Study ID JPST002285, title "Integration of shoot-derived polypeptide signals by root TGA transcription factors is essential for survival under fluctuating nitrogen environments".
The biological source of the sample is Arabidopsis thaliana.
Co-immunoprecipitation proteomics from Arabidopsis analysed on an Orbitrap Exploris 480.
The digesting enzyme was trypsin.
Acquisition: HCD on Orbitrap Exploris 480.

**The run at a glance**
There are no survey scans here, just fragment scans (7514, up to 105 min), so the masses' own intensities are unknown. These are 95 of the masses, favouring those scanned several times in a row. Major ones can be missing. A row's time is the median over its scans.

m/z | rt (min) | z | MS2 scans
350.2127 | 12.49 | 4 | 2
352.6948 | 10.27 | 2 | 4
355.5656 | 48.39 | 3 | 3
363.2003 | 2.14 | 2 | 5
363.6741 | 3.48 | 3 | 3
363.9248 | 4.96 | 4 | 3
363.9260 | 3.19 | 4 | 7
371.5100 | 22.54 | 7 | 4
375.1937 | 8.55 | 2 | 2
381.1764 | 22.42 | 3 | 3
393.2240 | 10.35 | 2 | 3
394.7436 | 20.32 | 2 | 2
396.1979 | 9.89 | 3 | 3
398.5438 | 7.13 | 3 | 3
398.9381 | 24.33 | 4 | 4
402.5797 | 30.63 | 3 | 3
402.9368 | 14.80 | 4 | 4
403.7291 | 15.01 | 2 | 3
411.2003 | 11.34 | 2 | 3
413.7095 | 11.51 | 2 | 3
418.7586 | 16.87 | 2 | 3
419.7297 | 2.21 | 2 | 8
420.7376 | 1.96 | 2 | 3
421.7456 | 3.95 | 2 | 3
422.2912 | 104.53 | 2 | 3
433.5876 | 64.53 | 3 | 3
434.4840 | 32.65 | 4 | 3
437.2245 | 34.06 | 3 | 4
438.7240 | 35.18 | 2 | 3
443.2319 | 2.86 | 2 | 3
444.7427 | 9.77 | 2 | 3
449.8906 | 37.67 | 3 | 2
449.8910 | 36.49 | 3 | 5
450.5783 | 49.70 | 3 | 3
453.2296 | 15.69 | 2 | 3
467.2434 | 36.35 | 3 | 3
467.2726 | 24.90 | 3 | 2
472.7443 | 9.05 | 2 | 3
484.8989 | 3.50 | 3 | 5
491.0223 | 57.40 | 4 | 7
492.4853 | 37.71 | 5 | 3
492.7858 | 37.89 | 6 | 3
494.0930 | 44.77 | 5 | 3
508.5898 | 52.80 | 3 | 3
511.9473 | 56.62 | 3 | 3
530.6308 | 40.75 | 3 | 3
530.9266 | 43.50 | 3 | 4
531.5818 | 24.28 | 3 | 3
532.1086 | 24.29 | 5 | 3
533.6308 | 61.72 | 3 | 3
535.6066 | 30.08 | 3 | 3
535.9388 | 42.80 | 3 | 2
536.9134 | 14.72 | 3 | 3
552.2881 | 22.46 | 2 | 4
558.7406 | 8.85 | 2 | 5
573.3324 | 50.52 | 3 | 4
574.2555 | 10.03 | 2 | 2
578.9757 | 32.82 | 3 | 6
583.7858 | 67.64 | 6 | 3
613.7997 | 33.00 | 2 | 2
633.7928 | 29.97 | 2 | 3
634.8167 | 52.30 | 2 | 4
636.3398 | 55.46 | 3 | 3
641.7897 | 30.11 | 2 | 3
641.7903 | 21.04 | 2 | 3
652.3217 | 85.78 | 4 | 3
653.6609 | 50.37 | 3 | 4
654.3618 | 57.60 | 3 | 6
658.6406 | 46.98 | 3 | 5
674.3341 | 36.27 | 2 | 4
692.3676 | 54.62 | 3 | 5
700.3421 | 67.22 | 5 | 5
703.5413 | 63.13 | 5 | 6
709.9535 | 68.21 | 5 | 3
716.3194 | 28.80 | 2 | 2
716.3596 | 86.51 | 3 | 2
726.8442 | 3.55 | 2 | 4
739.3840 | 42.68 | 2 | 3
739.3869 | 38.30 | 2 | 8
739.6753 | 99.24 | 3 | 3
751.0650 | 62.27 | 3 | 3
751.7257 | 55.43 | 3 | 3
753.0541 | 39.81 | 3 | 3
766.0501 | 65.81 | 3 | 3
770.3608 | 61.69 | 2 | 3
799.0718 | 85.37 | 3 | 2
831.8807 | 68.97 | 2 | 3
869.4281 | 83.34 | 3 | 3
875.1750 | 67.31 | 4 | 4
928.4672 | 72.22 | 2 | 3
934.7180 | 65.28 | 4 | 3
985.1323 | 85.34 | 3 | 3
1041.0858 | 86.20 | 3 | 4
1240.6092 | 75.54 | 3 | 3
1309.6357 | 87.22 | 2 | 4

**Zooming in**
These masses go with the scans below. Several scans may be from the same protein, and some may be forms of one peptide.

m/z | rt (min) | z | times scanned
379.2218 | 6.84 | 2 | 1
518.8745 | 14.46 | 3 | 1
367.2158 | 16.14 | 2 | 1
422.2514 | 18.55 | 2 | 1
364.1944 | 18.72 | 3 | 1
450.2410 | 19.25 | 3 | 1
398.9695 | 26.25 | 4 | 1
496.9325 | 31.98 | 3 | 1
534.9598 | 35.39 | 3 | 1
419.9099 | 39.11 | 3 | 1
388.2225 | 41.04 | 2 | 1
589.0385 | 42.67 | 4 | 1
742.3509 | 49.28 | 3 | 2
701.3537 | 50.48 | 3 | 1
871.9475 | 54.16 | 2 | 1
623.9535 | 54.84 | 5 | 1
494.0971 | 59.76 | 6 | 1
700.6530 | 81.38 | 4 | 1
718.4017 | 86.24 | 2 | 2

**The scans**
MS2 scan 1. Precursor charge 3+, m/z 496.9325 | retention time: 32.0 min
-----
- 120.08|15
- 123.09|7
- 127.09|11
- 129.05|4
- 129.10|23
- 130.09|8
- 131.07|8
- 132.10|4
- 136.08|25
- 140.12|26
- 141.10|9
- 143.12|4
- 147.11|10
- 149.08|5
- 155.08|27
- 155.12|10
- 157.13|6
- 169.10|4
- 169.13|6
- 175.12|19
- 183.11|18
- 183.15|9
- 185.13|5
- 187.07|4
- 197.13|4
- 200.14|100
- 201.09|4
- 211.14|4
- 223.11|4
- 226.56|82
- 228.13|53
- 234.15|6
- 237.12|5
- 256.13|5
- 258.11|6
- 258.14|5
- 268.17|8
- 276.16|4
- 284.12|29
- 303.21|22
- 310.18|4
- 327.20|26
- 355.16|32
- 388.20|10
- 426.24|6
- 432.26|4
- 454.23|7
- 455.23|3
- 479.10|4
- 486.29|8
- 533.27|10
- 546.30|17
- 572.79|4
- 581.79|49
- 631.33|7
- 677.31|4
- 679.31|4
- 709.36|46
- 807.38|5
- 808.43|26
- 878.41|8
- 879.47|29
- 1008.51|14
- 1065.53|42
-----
Fragment matches: 175.12 = y1 +R; 303.21 = y2 +K; 546.30 = y4 +NE; 709.36 = y5 +Y; 808.43 = y6 +V; 879.47 = y7 +A; 1008.51 = y8 +E; 1065.53 = y9 +G; 533.27 = y9(2+); 581.79 = y10(2+) +P; 388.20 = y10(3+); 631.33 = y11(2+) +V; 228.13 = b2 +NL; 327.20 = b3 +V; 572.79 = y10-H2O(2+); 310.18 = b3-NH3; 200.14 = a2; 127.09 = int PG-CO; 155.08 = int PG; 169.13 = int VP-CO; 187.07 = int GE; 197.13 = int VP; 201.09 = int EA; 258.11 = int GEA; 258.14 = int EK; 284.12 = int PGE; 355.16 = int PGEA; 454.23 = int PGEAV; 136.08 = Imm-Y
Best hit: NLVPGEAVYNEKR [near certain]

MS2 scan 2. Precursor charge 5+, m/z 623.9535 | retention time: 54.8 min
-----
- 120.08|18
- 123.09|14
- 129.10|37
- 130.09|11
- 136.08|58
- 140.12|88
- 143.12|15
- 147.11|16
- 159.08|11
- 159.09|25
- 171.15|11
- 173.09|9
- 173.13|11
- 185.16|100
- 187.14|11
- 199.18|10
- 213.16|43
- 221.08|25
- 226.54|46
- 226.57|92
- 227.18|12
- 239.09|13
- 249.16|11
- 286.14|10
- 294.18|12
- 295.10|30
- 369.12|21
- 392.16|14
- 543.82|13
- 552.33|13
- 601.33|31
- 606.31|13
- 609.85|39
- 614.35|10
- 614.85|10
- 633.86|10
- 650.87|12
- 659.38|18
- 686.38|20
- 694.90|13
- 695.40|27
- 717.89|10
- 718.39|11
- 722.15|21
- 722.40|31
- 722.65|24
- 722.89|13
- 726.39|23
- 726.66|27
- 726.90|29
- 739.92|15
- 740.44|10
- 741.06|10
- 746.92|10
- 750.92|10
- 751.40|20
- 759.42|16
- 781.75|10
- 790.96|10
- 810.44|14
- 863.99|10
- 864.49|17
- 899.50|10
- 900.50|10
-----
Fragment matches: none made
Best hit: unidentified

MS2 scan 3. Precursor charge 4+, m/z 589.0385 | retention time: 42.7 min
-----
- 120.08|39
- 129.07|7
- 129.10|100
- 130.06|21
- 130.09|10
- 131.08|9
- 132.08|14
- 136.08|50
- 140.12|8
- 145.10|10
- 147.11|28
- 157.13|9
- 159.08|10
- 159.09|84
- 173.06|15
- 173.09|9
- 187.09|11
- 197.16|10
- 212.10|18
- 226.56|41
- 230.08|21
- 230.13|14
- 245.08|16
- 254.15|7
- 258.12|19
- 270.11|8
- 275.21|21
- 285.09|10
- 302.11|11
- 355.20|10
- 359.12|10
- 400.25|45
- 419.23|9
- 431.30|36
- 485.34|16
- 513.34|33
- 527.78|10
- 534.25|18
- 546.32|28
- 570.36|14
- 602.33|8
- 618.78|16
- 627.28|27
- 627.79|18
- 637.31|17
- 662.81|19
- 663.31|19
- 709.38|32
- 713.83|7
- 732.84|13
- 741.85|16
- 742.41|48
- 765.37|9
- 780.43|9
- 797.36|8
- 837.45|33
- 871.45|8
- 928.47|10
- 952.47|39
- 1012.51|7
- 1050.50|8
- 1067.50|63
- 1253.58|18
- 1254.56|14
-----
Fragment matches: 147.11 = y1 +K; 275.21 = y2 +K; 431.30 = y4 +GV; 546.32 = y5 +D; 709.38 = y6 +Y; 355.20 = y6(2+); 780.43 = y7 +A; 837.45 = y8 +G; 419.23 = y8(2+); 952.47 = y9 +D; 1067.50 = y10 +D; 534.25 = y10(2+); 1253.58 = y11 +W; 662.81 = y12(2+) +A; 741.85 = y14(2+) +GT; 400.25 = b4; 513.34 = b5 +I; 570.36 = b6 +G; 742.41 = b8 +GD; 871.45 = b9 +E; 928.47 = b10 +G; 129.10 = y1-H2O; 130.09 = y1-NH3; 618.78 = y11-NH3(2+); 732.84 = y14-H2O(2+); 797.36 = y15-H2O(2+); 485.34 = a5; 129.07 = int GA; 131.08 = int SA-CO; 145.10 = int TA-CO; 159.08 = int SA; 173.06 = int GD; 173.09 = int TA; 230.08 = int GGD; 230.13 = int AW-CO; 245.08 = int DE; 258.12 = int AW; 359.12 = int GGDE; 136.08 = Imm-Y; 159.09 = Imm-W; 663.31 = y12(2+) 13C
Best hit: KLSAIGGDEGTAWDDGAYDGVKK [near certain]

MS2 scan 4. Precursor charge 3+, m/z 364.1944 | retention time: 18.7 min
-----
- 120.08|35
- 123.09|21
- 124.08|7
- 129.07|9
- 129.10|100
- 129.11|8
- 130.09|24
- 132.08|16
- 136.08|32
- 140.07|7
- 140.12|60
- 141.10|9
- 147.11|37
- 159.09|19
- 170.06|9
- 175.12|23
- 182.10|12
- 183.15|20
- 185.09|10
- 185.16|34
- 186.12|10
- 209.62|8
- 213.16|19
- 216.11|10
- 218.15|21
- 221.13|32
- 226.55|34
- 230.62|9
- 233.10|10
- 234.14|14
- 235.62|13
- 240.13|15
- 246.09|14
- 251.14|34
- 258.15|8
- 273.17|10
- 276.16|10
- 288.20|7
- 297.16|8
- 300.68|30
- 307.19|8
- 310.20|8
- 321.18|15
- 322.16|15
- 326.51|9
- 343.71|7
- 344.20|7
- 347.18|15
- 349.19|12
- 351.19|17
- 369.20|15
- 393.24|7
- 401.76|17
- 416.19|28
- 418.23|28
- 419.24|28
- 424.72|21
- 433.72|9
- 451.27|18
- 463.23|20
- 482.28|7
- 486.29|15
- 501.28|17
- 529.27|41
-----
Fragment matches: 147.11 = y1 +K; 218.15 = y2 +A; 349.19 = y3 +M; 463.23 = y4 +N; 416.19 = b4; 529.27 = b5 +L; 129.10 = y1-H2O; 130.09 = y1-NH3; 273.17 = a3; 501.28 = a5; 129.11 = Imm-R
Best hit: SGRDLVNMAK [near certain]

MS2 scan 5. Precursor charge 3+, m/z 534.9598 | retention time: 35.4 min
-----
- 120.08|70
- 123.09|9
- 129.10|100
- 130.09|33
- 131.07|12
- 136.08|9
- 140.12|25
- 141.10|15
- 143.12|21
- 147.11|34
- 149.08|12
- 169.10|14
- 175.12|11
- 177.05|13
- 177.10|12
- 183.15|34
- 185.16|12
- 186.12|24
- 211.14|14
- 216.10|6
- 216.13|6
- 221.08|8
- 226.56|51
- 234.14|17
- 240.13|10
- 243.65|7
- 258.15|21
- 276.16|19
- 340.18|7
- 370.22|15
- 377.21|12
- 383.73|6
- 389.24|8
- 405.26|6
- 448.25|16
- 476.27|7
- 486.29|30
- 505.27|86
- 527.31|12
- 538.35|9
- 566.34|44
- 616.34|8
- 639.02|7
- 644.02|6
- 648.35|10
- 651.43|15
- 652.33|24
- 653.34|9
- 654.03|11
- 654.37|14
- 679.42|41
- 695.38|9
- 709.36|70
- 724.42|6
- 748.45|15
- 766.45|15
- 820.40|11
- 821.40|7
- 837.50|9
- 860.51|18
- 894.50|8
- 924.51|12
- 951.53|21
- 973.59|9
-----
Fragment matches: 175.12 = y1 +R; 377.21 = y3 +TT; 448.25 = y4 +A; 505.27 = y5 +G; 709.36 = y7 +GF; 695.38 = y13(2+); 370.22 = b3 +NVR; 566.34 = b5 +PV; 679.42 = b6 +L; 766.45 = b7 +S; 383.73 = b7(2+); 951.53 = b9 +QG; 476.27 = b9(2+); 177.10 = b3-NH3(2+); 748.45 = b7-H2O; 186.12 = a2; 538.35 = a5; 216.10 = int SQ; 120.08 = Imm-F
Best hit: NVRPVLSQGFGATTR [near certain]

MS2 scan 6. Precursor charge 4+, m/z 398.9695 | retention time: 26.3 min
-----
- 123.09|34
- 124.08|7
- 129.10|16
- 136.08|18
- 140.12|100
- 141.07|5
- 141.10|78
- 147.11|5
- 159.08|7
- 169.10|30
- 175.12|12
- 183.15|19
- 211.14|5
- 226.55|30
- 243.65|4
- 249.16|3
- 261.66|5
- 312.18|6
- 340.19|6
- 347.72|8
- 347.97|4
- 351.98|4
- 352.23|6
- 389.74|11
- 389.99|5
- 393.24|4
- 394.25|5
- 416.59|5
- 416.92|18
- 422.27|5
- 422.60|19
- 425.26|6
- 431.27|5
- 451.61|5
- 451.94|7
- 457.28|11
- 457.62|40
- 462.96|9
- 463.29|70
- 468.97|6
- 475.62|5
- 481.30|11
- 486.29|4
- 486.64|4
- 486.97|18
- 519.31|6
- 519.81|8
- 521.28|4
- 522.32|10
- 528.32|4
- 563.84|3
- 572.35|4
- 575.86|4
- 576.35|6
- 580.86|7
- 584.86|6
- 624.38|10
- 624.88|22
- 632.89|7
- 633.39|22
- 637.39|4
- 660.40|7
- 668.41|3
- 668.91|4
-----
Fragment matches: 175.12 = y1 +R; 312.18 = y2 +H; 425.26 = y3 +I; 522.32 = y4 +P; 261.66 = y4(2+); 159.08 = a2; 136.08 = Imm-Y
Best hit: GEIKTEHYLPIHR [very likely]

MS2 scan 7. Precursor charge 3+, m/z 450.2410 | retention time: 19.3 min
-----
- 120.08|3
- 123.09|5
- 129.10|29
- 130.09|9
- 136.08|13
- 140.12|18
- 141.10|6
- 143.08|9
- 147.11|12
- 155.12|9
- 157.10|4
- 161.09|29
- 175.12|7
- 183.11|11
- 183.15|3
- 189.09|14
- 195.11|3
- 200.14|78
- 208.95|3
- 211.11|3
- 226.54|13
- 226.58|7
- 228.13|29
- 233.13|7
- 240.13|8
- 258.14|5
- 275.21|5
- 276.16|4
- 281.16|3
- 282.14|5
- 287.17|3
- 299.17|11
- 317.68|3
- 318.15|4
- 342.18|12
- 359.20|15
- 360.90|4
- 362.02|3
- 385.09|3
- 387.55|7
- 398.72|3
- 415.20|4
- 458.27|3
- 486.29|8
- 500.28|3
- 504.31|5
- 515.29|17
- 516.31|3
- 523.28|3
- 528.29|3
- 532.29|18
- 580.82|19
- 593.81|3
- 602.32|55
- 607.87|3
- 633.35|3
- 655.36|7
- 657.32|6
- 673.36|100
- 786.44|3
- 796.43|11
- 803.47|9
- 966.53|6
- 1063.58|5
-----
Fragment matches: 147.11 = y1 +K; 275.21 = y2 +K; 504.31 = y4 +TQ; 633.35 = y5 +E; 803.47 = y7 +GL; 966.53 = y8 +Y; 1063.58 = y9 +P; 532.29 = y9(2+); 580.82 = y10(2+) +P; 387.55 = y10(3+); 189.09 = b2 +TS; 129.10 = y1-H2O; 130.09 = y1-NH3; 786.44 = y7-NH3; 523.28 = y9-H2O(2+); 161.09 = a2; 258.14 = a3; 282.14 = int SPP; 318.15 = int PYG; 415.20 = int PPYG; 657.32 = int PPYGLE; 136.08 = Imm-Y
Best hit: TSPPYGLETQKK [near certain]

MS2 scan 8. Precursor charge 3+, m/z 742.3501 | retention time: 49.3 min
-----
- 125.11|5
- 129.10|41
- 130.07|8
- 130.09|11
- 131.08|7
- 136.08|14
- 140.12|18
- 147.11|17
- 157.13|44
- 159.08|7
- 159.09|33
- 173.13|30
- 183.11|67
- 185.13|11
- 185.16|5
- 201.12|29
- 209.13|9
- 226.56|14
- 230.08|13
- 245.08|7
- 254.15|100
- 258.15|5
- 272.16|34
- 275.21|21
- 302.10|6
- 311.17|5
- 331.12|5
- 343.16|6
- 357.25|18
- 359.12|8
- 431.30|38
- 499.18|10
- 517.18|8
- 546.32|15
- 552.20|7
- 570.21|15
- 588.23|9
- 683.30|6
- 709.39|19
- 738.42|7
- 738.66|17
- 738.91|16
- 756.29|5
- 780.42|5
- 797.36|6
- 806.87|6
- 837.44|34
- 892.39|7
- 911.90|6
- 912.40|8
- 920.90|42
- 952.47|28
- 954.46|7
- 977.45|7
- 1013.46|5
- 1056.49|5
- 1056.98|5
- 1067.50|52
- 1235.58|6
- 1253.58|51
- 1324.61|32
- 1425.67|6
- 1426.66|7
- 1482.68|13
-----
Against scan 3, the neutral mass is about 128.10 Da lighter. The peaks in common include that scan's y4, y5, y6, y7, y8, y9, y10 and y11. Shifted by that mass: that scan's b4 to 272.16 (b3 here).
Fragment matches: 147.11 = y1 +K; 275.21 = y2 +K; 431.30 = y4 +GV; 546.32 = y5 +D; 709.39 = y6 +Y; 780.42 = y7 +A; 837.44 = y8 +G; 952.47 = y9 +D; 1067.50 = y10 +D; 1253.58 = y11 +W; 1324.61 = y12 +A; 1425.67 = y13 +T; 1482.68 = y14 +G; 892.39 = y17(2+) +GDE; 920.90 = y18(2+) +G; 977.45 = y19(2+) +I; 201.12 = b2 +LS; 272.16 = b3 +A; 129.10 = y1-H2O; 130.09 = y1-NH3; 357.25 = y3-NH3; 1235.58 = y11-H2O; 797.36 = y15-H2O(2+); 911.90 = y18-H2O(2+); 183.11 = b2-H2O; 254.15 = b3-H2O; 954.46 = b11-H2O; 173.13 = a2; 131.08 = int SA-CO; 157.13 = int AI-CO; 159.08 = int SA; 185.13 = int AI; 230.08 = int GGD; 245.08 = int DE; 343.16 = int IGGD; 359.12 = int GGDE; 136.08 = Imm-Y; 159.09 = Imm-W; 912.40 = y18-H2O(2+) 13C
Best hit: LSAIGGDEGTAWDDGAYDGVKK [near certain]

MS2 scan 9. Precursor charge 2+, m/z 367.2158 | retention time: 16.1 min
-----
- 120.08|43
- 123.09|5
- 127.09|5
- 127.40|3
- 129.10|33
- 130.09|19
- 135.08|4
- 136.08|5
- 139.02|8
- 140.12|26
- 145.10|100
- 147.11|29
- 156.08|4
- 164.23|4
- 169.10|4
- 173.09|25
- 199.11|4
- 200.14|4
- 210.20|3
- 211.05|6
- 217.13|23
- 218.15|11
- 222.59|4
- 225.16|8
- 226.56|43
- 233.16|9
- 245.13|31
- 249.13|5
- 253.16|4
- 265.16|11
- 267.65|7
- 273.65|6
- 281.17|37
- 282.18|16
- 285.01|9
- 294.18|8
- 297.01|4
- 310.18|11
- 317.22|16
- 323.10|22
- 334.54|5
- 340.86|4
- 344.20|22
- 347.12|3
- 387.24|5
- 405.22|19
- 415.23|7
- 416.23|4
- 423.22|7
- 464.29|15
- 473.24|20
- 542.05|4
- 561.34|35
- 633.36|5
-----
Fragment matches: 147.11 = y1 +K; 218.15 = y2 +A; 317.22 = y3 +V; 464.29 = y4 +F; 561.34 = y5 +P; 281.17 = y5(2+); 173.09 = b2 +TA; 129.10 = y1-H2O; 130.09 = y1-NH3; 200.14 = y2-H2O; 145.10 = a2; 169.10 = int AP; 217.13 = int PF-CO; 245.13 = int PF; 344.20 = int PFV; 415.23 = int APFV; 120.08 = Imm-F
Best hit: TAPFVAK [near certain]

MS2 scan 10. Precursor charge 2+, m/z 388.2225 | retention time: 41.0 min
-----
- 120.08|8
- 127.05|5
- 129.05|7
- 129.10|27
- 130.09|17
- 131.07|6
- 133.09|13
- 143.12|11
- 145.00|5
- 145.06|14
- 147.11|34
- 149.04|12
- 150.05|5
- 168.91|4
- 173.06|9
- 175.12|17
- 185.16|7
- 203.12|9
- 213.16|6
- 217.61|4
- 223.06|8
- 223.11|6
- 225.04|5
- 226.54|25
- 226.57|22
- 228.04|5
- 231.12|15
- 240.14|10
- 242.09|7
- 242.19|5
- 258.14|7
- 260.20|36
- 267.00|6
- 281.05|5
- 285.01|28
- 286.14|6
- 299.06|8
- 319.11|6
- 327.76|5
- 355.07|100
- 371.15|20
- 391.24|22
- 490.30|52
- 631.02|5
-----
Fragment matches: 147.11 = y1 +K; 260.20 = y2 +L; 391.24 = y3 +M; 490.30 = y4 +V; 173.06 = b2 +DG; 286.14 = b3 +I; 129.10 = y1-H2O; 130.09 = y1-NH3; 242.19 = y2-H2O; 145.06 = a2; 258.14 = a3
Best hit: DGIVMLK [near certain]

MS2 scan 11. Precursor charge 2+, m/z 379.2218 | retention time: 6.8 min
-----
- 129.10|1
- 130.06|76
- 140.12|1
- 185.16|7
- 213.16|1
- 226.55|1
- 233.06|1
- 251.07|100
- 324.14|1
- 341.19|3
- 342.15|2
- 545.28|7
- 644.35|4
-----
Fragment matches: 341.19 = y3 +HGK; 545.28 = y5 +GF; 644.35 = y6 +V; 213.16 = b2 +IV; 129.10 = y1-H2O; 185.16 = a2
Best hit: IVGFHGK [likely]; or LVGFHGK [long shot]

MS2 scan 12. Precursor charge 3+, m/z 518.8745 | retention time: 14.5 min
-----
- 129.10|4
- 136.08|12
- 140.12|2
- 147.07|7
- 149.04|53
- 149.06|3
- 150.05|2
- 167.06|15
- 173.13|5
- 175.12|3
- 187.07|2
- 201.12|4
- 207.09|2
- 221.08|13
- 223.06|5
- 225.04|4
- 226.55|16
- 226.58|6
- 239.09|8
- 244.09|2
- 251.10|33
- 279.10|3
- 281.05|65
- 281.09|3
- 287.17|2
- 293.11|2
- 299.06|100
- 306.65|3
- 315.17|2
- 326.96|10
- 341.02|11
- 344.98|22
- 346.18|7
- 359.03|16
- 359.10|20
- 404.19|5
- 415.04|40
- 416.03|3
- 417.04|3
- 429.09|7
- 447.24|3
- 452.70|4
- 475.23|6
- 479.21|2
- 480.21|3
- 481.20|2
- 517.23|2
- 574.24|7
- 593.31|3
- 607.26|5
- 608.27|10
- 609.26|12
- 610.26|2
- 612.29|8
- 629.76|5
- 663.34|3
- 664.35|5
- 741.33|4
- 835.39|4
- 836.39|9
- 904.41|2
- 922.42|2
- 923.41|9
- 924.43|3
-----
Fragment matches: 175.12 = y1 +R; 346.18 = y4 +GGG; 475.23 = y5 +E; 612.29 = y6 +H; 306.65 = y6(2+); 741.33 = y7 +E; 904.41 = y8 +Y; 452.70 = y8(2+); 517.23 = y9(2+) +E; 574.24 = y11(2+) +GG; 279.10 = b2 +DY; 629.76 = y12-H2O(2+); 251.10 = a2; 136.08 = Imm-Y
Best hit: DYEGGEYEHEGGGR [near certain]

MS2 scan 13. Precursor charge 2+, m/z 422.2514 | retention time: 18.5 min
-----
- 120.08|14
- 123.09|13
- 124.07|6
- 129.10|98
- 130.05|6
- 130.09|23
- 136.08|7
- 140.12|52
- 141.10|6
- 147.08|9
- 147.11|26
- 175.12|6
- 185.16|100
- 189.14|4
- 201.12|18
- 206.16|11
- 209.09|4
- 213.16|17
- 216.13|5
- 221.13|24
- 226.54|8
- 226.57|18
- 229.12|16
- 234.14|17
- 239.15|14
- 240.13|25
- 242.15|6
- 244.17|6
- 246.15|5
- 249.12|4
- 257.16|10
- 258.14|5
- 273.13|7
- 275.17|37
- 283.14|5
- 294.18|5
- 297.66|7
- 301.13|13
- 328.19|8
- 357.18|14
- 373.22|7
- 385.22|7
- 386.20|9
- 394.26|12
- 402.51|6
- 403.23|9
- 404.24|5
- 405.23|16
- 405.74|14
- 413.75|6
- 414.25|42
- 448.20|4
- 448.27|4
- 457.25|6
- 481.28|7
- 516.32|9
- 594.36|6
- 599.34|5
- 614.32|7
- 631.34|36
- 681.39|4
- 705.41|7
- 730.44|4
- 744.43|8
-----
Fragment matches: 147.08 = y1 +Q; 275.17 = y2 +K; 403.23 = y3 +Q; 516.32 = y4 +L; 631.34 = y5 +D; 744.43 = y6 +I; 213.16 = b2 +VI; 328.19 = b3 +D; 130.05 = y1-NH3; 257.16 = y2-H2O; 258.14 = y2-NH3; 385.22 = y3-H2O; 386.20 = y3-NH3; 614.32 = y5-NH3; 185.16 = a2; 357.18 = int DLQ
Best hit: VIDLQKQ [near certain]

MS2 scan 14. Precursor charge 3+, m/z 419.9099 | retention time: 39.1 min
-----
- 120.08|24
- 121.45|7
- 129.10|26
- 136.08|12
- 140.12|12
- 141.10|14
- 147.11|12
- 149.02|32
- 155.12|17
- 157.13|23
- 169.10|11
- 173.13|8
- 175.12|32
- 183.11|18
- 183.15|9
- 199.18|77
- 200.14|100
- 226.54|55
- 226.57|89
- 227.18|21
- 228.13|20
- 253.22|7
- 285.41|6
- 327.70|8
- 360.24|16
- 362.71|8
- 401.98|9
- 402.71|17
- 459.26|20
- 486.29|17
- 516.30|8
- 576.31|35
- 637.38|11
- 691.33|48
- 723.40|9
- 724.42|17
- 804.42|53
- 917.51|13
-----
Fragment matches: 175.12 = y1 +R; 360.24 = y3 +GK; 576.31 = y5 +SE; 691.33 = y6 +D; 804.42 = y7 +L; 402.71 = y7(2+); 917.51 = y8 +L; 459.26 = y8(2+); 228.13 = b2 +NI; 200.14 = a2
Best hit: NILLLDSEGKR [near certain]

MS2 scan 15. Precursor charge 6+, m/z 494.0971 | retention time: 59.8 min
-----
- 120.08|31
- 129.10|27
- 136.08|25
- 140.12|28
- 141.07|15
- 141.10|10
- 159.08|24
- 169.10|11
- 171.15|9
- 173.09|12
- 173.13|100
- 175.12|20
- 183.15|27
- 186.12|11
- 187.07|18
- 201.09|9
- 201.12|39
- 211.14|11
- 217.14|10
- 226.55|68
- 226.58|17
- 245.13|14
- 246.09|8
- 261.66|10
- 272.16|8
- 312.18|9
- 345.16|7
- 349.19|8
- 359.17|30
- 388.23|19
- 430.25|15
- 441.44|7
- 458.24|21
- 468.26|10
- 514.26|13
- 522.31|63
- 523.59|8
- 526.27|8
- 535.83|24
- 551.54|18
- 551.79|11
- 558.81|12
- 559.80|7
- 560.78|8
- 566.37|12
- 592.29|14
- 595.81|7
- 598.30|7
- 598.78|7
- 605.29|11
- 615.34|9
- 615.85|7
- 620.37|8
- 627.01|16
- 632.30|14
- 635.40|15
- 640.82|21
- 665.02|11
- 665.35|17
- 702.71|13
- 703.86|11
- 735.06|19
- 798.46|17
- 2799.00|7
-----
Against scan 6, this peptide measures about 1366.69 Da heavier. The peaks in common include scan 6's y1, y2, y4 and y4(2+).
Fragment matches: 175.12 = y1 +R; 312.18 = y2 +H; 522.31 = y4 +PI; 261.66 = y4(2+); 635.40 = y5 +L; 798.46 = y6 +Y; 468.26 = y7(2+) +H; 702.71 = y17(3+); 735.06 = y18(3+) +P; 245.13 = b2 +IM; 359.17 = b3 +N; 458.24 = b4 +V; 703.86 = b13-H2O(2+); 217.14 = a2; 430.25 = a4; 345.16 = int MNV; 514.26 = int IDER; 136.08 = Imm-Y
Best hit: IMNVLGEPIDERGEIKTEHYLPIHR [near certain]

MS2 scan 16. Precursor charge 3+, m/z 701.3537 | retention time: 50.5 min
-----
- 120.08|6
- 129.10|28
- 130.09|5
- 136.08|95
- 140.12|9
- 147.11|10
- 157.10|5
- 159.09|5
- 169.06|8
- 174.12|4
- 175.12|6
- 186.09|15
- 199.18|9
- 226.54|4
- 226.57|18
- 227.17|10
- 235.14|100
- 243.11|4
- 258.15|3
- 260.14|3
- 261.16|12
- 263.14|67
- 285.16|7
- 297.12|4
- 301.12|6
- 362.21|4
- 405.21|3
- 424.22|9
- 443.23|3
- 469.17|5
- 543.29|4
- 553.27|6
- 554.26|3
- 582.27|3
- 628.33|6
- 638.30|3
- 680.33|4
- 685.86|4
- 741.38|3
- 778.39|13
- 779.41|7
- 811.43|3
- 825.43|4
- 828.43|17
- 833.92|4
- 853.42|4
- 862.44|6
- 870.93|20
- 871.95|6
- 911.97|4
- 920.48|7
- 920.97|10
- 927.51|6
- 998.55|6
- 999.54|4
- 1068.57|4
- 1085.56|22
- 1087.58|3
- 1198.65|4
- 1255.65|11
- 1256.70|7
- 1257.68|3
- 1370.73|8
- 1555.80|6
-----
Fragment matches: 147.11 = y1 +K; 261.16 = y2 +N; 424.22 = y3 +Y; 553.27 = y4 +E; 828.43 = y6 +KF; 927.51 = y7 +V; 1085.56 = y9 +SA; 543.29 = y9(2+); 1198.65 = y10 +I; 1255.65 = y11 +G; 628.33 = y11(2+); 685.86 = y12(2+) +D; 1555.80 = y14 +GQ; 778.39 = y14(2+); 870.93 = y16(2+) +GQ; 920.48 = y17(2+) +V; 263.14 = b2 +VY; 362.21 = b3 +V; 129.10 = y1-H2O; 130.09 = y1-NH3; 833.92 = y15-NH3(2+); 911.97 = y17-NH3(2+); 235.14 = a2; 157.10 = int VG; 186.09 = int GQ; 243.11 = int GQG; 258.15 = int GIS; 285.16 = int VGQ; 301.12 = int GQD; 405.21 = int KFE; 120.08 = Imm-F; 136.08 = Imm-Y
Best hit: VYVGQGQDGISAVKFEYNK [near certain]

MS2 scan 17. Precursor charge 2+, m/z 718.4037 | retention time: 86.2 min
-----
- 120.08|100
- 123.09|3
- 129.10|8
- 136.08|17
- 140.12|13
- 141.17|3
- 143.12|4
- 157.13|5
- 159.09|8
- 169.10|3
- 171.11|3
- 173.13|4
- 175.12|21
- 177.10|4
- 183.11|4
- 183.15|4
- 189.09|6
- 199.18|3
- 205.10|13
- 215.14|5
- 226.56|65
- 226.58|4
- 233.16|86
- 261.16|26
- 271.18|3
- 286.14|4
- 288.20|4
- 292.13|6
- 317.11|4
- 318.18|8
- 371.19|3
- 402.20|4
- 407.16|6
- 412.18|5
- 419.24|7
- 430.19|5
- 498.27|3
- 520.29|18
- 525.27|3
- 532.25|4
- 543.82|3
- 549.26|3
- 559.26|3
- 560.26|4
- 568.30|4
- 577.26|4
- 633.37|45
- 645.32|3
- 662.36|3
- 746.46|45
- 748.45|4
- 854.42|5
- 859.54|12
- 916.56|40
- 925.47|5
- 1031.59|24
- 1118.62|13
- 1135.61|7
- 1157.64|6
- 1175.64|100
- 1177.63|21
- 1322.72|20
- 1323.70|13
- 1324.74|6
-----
Fragment matches: 175.12 = y1 +R; 288.20 = y2 +L; 419.24 = y3 +M; 520.29 = y4 +T; 633.37 = y5 +I; 746.46 = y6 +I; 859.54 = y7 +L; 916.56 = y8 +G; 1031.59 = y9 +D; 1118.62 = y10 +S; 1175.64 = y11 +G; 1322.72 = y12 +F; 261.16 = b2 +IF; 318.18 = b3 +G; 577.26 = b6 +SDG; 271.18 = y2-NH3; 1157.64 = y11-H2O; 233.16 = a2; 549.26 = a6; 143.12 = int GL-CO; 171.11 = int GL; 177.10 = int FG-CO; 205.10 = int FG; 215.14 = int IT; 286.14 = int DGL; 292.13 = int FGS; 317.11 = int GSDG; 407.16 = int FGSD; 120.08 = Imm-F
Best hit: IFGSDGLIITMLR [near certain]

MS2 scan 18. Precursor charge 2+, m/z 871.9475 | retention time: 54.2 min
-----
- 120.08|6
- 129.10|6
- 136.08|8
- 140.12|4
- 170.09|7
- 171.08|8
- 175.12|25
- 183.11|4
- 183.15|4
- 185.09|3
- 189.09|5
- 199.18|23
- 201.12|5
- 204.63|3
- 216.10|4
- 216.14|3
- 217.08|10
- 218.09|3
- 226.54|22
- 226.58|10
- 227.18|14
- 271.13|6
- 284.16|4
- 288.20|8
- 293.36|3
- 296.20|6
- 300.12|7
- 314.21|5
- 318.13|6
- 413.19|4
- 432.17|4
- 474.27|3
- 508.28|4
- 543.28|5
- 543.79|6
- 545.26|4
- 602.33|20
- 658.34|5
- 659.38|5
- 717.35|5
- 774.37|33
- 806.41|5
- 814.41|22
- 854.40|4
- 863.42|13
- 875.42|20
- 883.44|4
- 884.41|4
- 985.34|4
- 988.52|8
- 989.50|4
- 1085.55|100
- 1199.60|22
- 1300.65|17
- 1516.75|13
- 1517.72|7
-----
Fragment matches: 175.12 = y1 +R; 288.20 = y2 +I; 474.27 = y4 +GE; 602.33 = y5 +Q; 717.35 = y6 +D; 774.37 = y7 +G; 875.42 = y8 +T; 988.52 = y9 +L; 1085.55 = y10 +P; 543.28 = y10(2+); 1199.60 = y11 +N; 1300.65 = y12 +T; 227.18 = b2 +LL; 314.21 = b3 +S; 658.34 = b6 +ETN; 806.41 = y15-H2O(2+); 296.20 = b3-H2O; 199.18 = a2; 183.11 = int LS-H2O; 189.09 = int SE-CO; 201.12 = int LS; 216.10 = int TN; 217.08 = int SE; 300.12 = int SET-H2O; 318.13 = int SET; 432.17 = int SETN; 543.79 = y10(2+) 13C
Best hit: LLSETNPLTGDQGEIR [near certain]

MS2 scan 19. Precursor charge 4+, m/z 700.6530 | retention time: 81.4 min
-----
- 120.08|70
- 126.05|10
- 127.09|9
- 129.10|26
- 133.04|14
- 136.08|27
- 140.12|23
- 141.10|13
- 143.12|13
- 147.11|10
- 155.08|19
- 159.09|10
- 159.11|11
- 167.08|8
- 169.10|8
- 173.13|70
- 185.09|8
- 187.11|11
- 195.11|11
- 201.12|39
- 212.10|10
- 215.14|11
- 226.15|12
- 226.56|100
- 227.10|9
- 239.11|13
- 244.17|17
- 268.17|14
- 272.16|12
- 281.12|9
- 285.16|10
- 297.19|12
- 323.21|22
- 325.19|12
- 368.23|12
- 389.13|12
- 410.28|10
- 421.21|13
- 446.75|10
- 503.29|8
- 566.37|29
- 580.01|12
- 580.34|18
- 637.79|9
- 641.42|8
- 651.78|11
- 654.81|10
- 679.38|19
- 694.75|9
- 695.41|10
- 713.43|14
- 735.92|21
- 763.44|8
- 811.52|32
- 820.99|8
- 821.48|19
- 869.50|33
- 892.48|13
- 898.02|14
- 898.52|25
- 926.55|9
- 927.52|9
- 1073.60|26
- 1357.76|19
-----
Fragment matches: 147.11 = y1 +K; 641.42 = y5; 811.52 = y7 +GI; 926.55 = y8 +D; 1073.60 = y9 +F; 1357.76 = y12 +GNI; 679.38 = y12(2+); 735.92 = y13(2+) +L; 820.99 = y15(2+) +GI; 869.50 = y16(2+) +P; 580.01 = y16(3+); 898.02 = y17(2+) +G; 239.11 = b2 +TH; 763.44 = b7; 892.48 = b8 +E; 446.75 = b8(2+); 503.29 = b9(2+) +L; 129.10 = y1-H2O; 212.10 = int GPG; 268.17 = int LGP; 285.16 = int LGN; 325.19 = int LGPG; 120.08 = Imm-F; 580.34 = y16(3+) 13C; 898.52 = y17(2+) 13C
Best hit: THKPLSVELGPGILGNIFDGIQRPLK [near certain]

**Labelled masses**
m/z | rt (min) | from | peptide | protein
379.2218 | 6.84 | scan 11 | IVGFHGK (I or L uncertain) | JAL33 (or a close relative)
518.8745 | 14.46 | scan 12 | DYEGGEYEHEGGGR | RNU1
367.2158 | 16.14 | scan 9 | TAPFVAK | PER21
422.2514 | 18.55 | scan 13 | VIDLQKQ | GSTF8
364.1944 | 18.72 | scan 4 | SGRDLVNMAK | FIB1 (or a close relative)
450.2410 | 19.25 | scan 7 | TSPPYGLETQKK | JAL33
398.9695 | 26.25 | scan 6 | GEIKTEHYLPIHR | At5g08670 (or a close relative)
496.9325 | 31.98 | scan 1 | NLVPGEAVYNEKR | FIB1 (or a close relative)
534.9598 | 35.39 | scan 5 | NVRPVLSQGFGATTR | At2g43610
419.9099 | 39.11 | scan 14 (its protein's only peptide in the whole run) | NILLLDSEGKR | At1g60970 (or a close relative) (rests on one peptide)
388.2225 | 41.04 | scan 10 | DGIVMLK | PER21
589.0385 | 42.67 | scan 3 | KLSAIGGDEGTAWDDGAYDGVKK | JAL33
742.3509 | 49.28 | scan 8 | LSAIGGDEGTAWDDGAYDGVKK | JAL33
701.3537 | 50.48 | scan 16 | VYVGQGQDGISAVKFEYNK | JAL33
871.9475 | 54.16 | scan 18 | LLSETNPLTGDQGEIR | PER21
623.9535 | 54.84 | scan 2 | unknown | -
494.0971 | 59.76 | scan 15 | IMNVLGEPIDERGEIKTEHYLPIHR | At5g08670 (or a close relative)
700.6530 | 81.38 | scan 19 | THKPLSVELGPGILGNIFDGIQRPLK | VHA-A
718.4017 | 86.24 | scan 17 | IFGSDGLIITMLR | JAL33

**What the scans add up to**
- Scans 1 and 4: 2 peptides of rRNA 2'-O-methyltransferase fibrillarin 1 (FIB1, Q9FEF8). These scans cover residues 93-105 and 180-189 of its 308 residues. Each could also come from a close relative.
- Scans 3, 7, 8, 11, 16 and 17: 6 peptides of Jacalin-related lectin 33 (JAL33, O04311). These scans cover residues 104-115, 156-197, 237-249 and 277-283 of its 300 residues. 1 of the peptides could also come from a close relative.
- Scans 6 and 15: 2 peptides of ATP synthase subunit beta-1, mitochondrial (At5g08670, P83483). These scans cover residues 169-193 of its 556 residues. Each could also come from a close relative.
- Scans 9, 10 and 18: 3 peptides of Peroxidase 21 (PER21, Q42580). These scans cover residues 134-140, 281-287 and 305-320 of its 327 residues.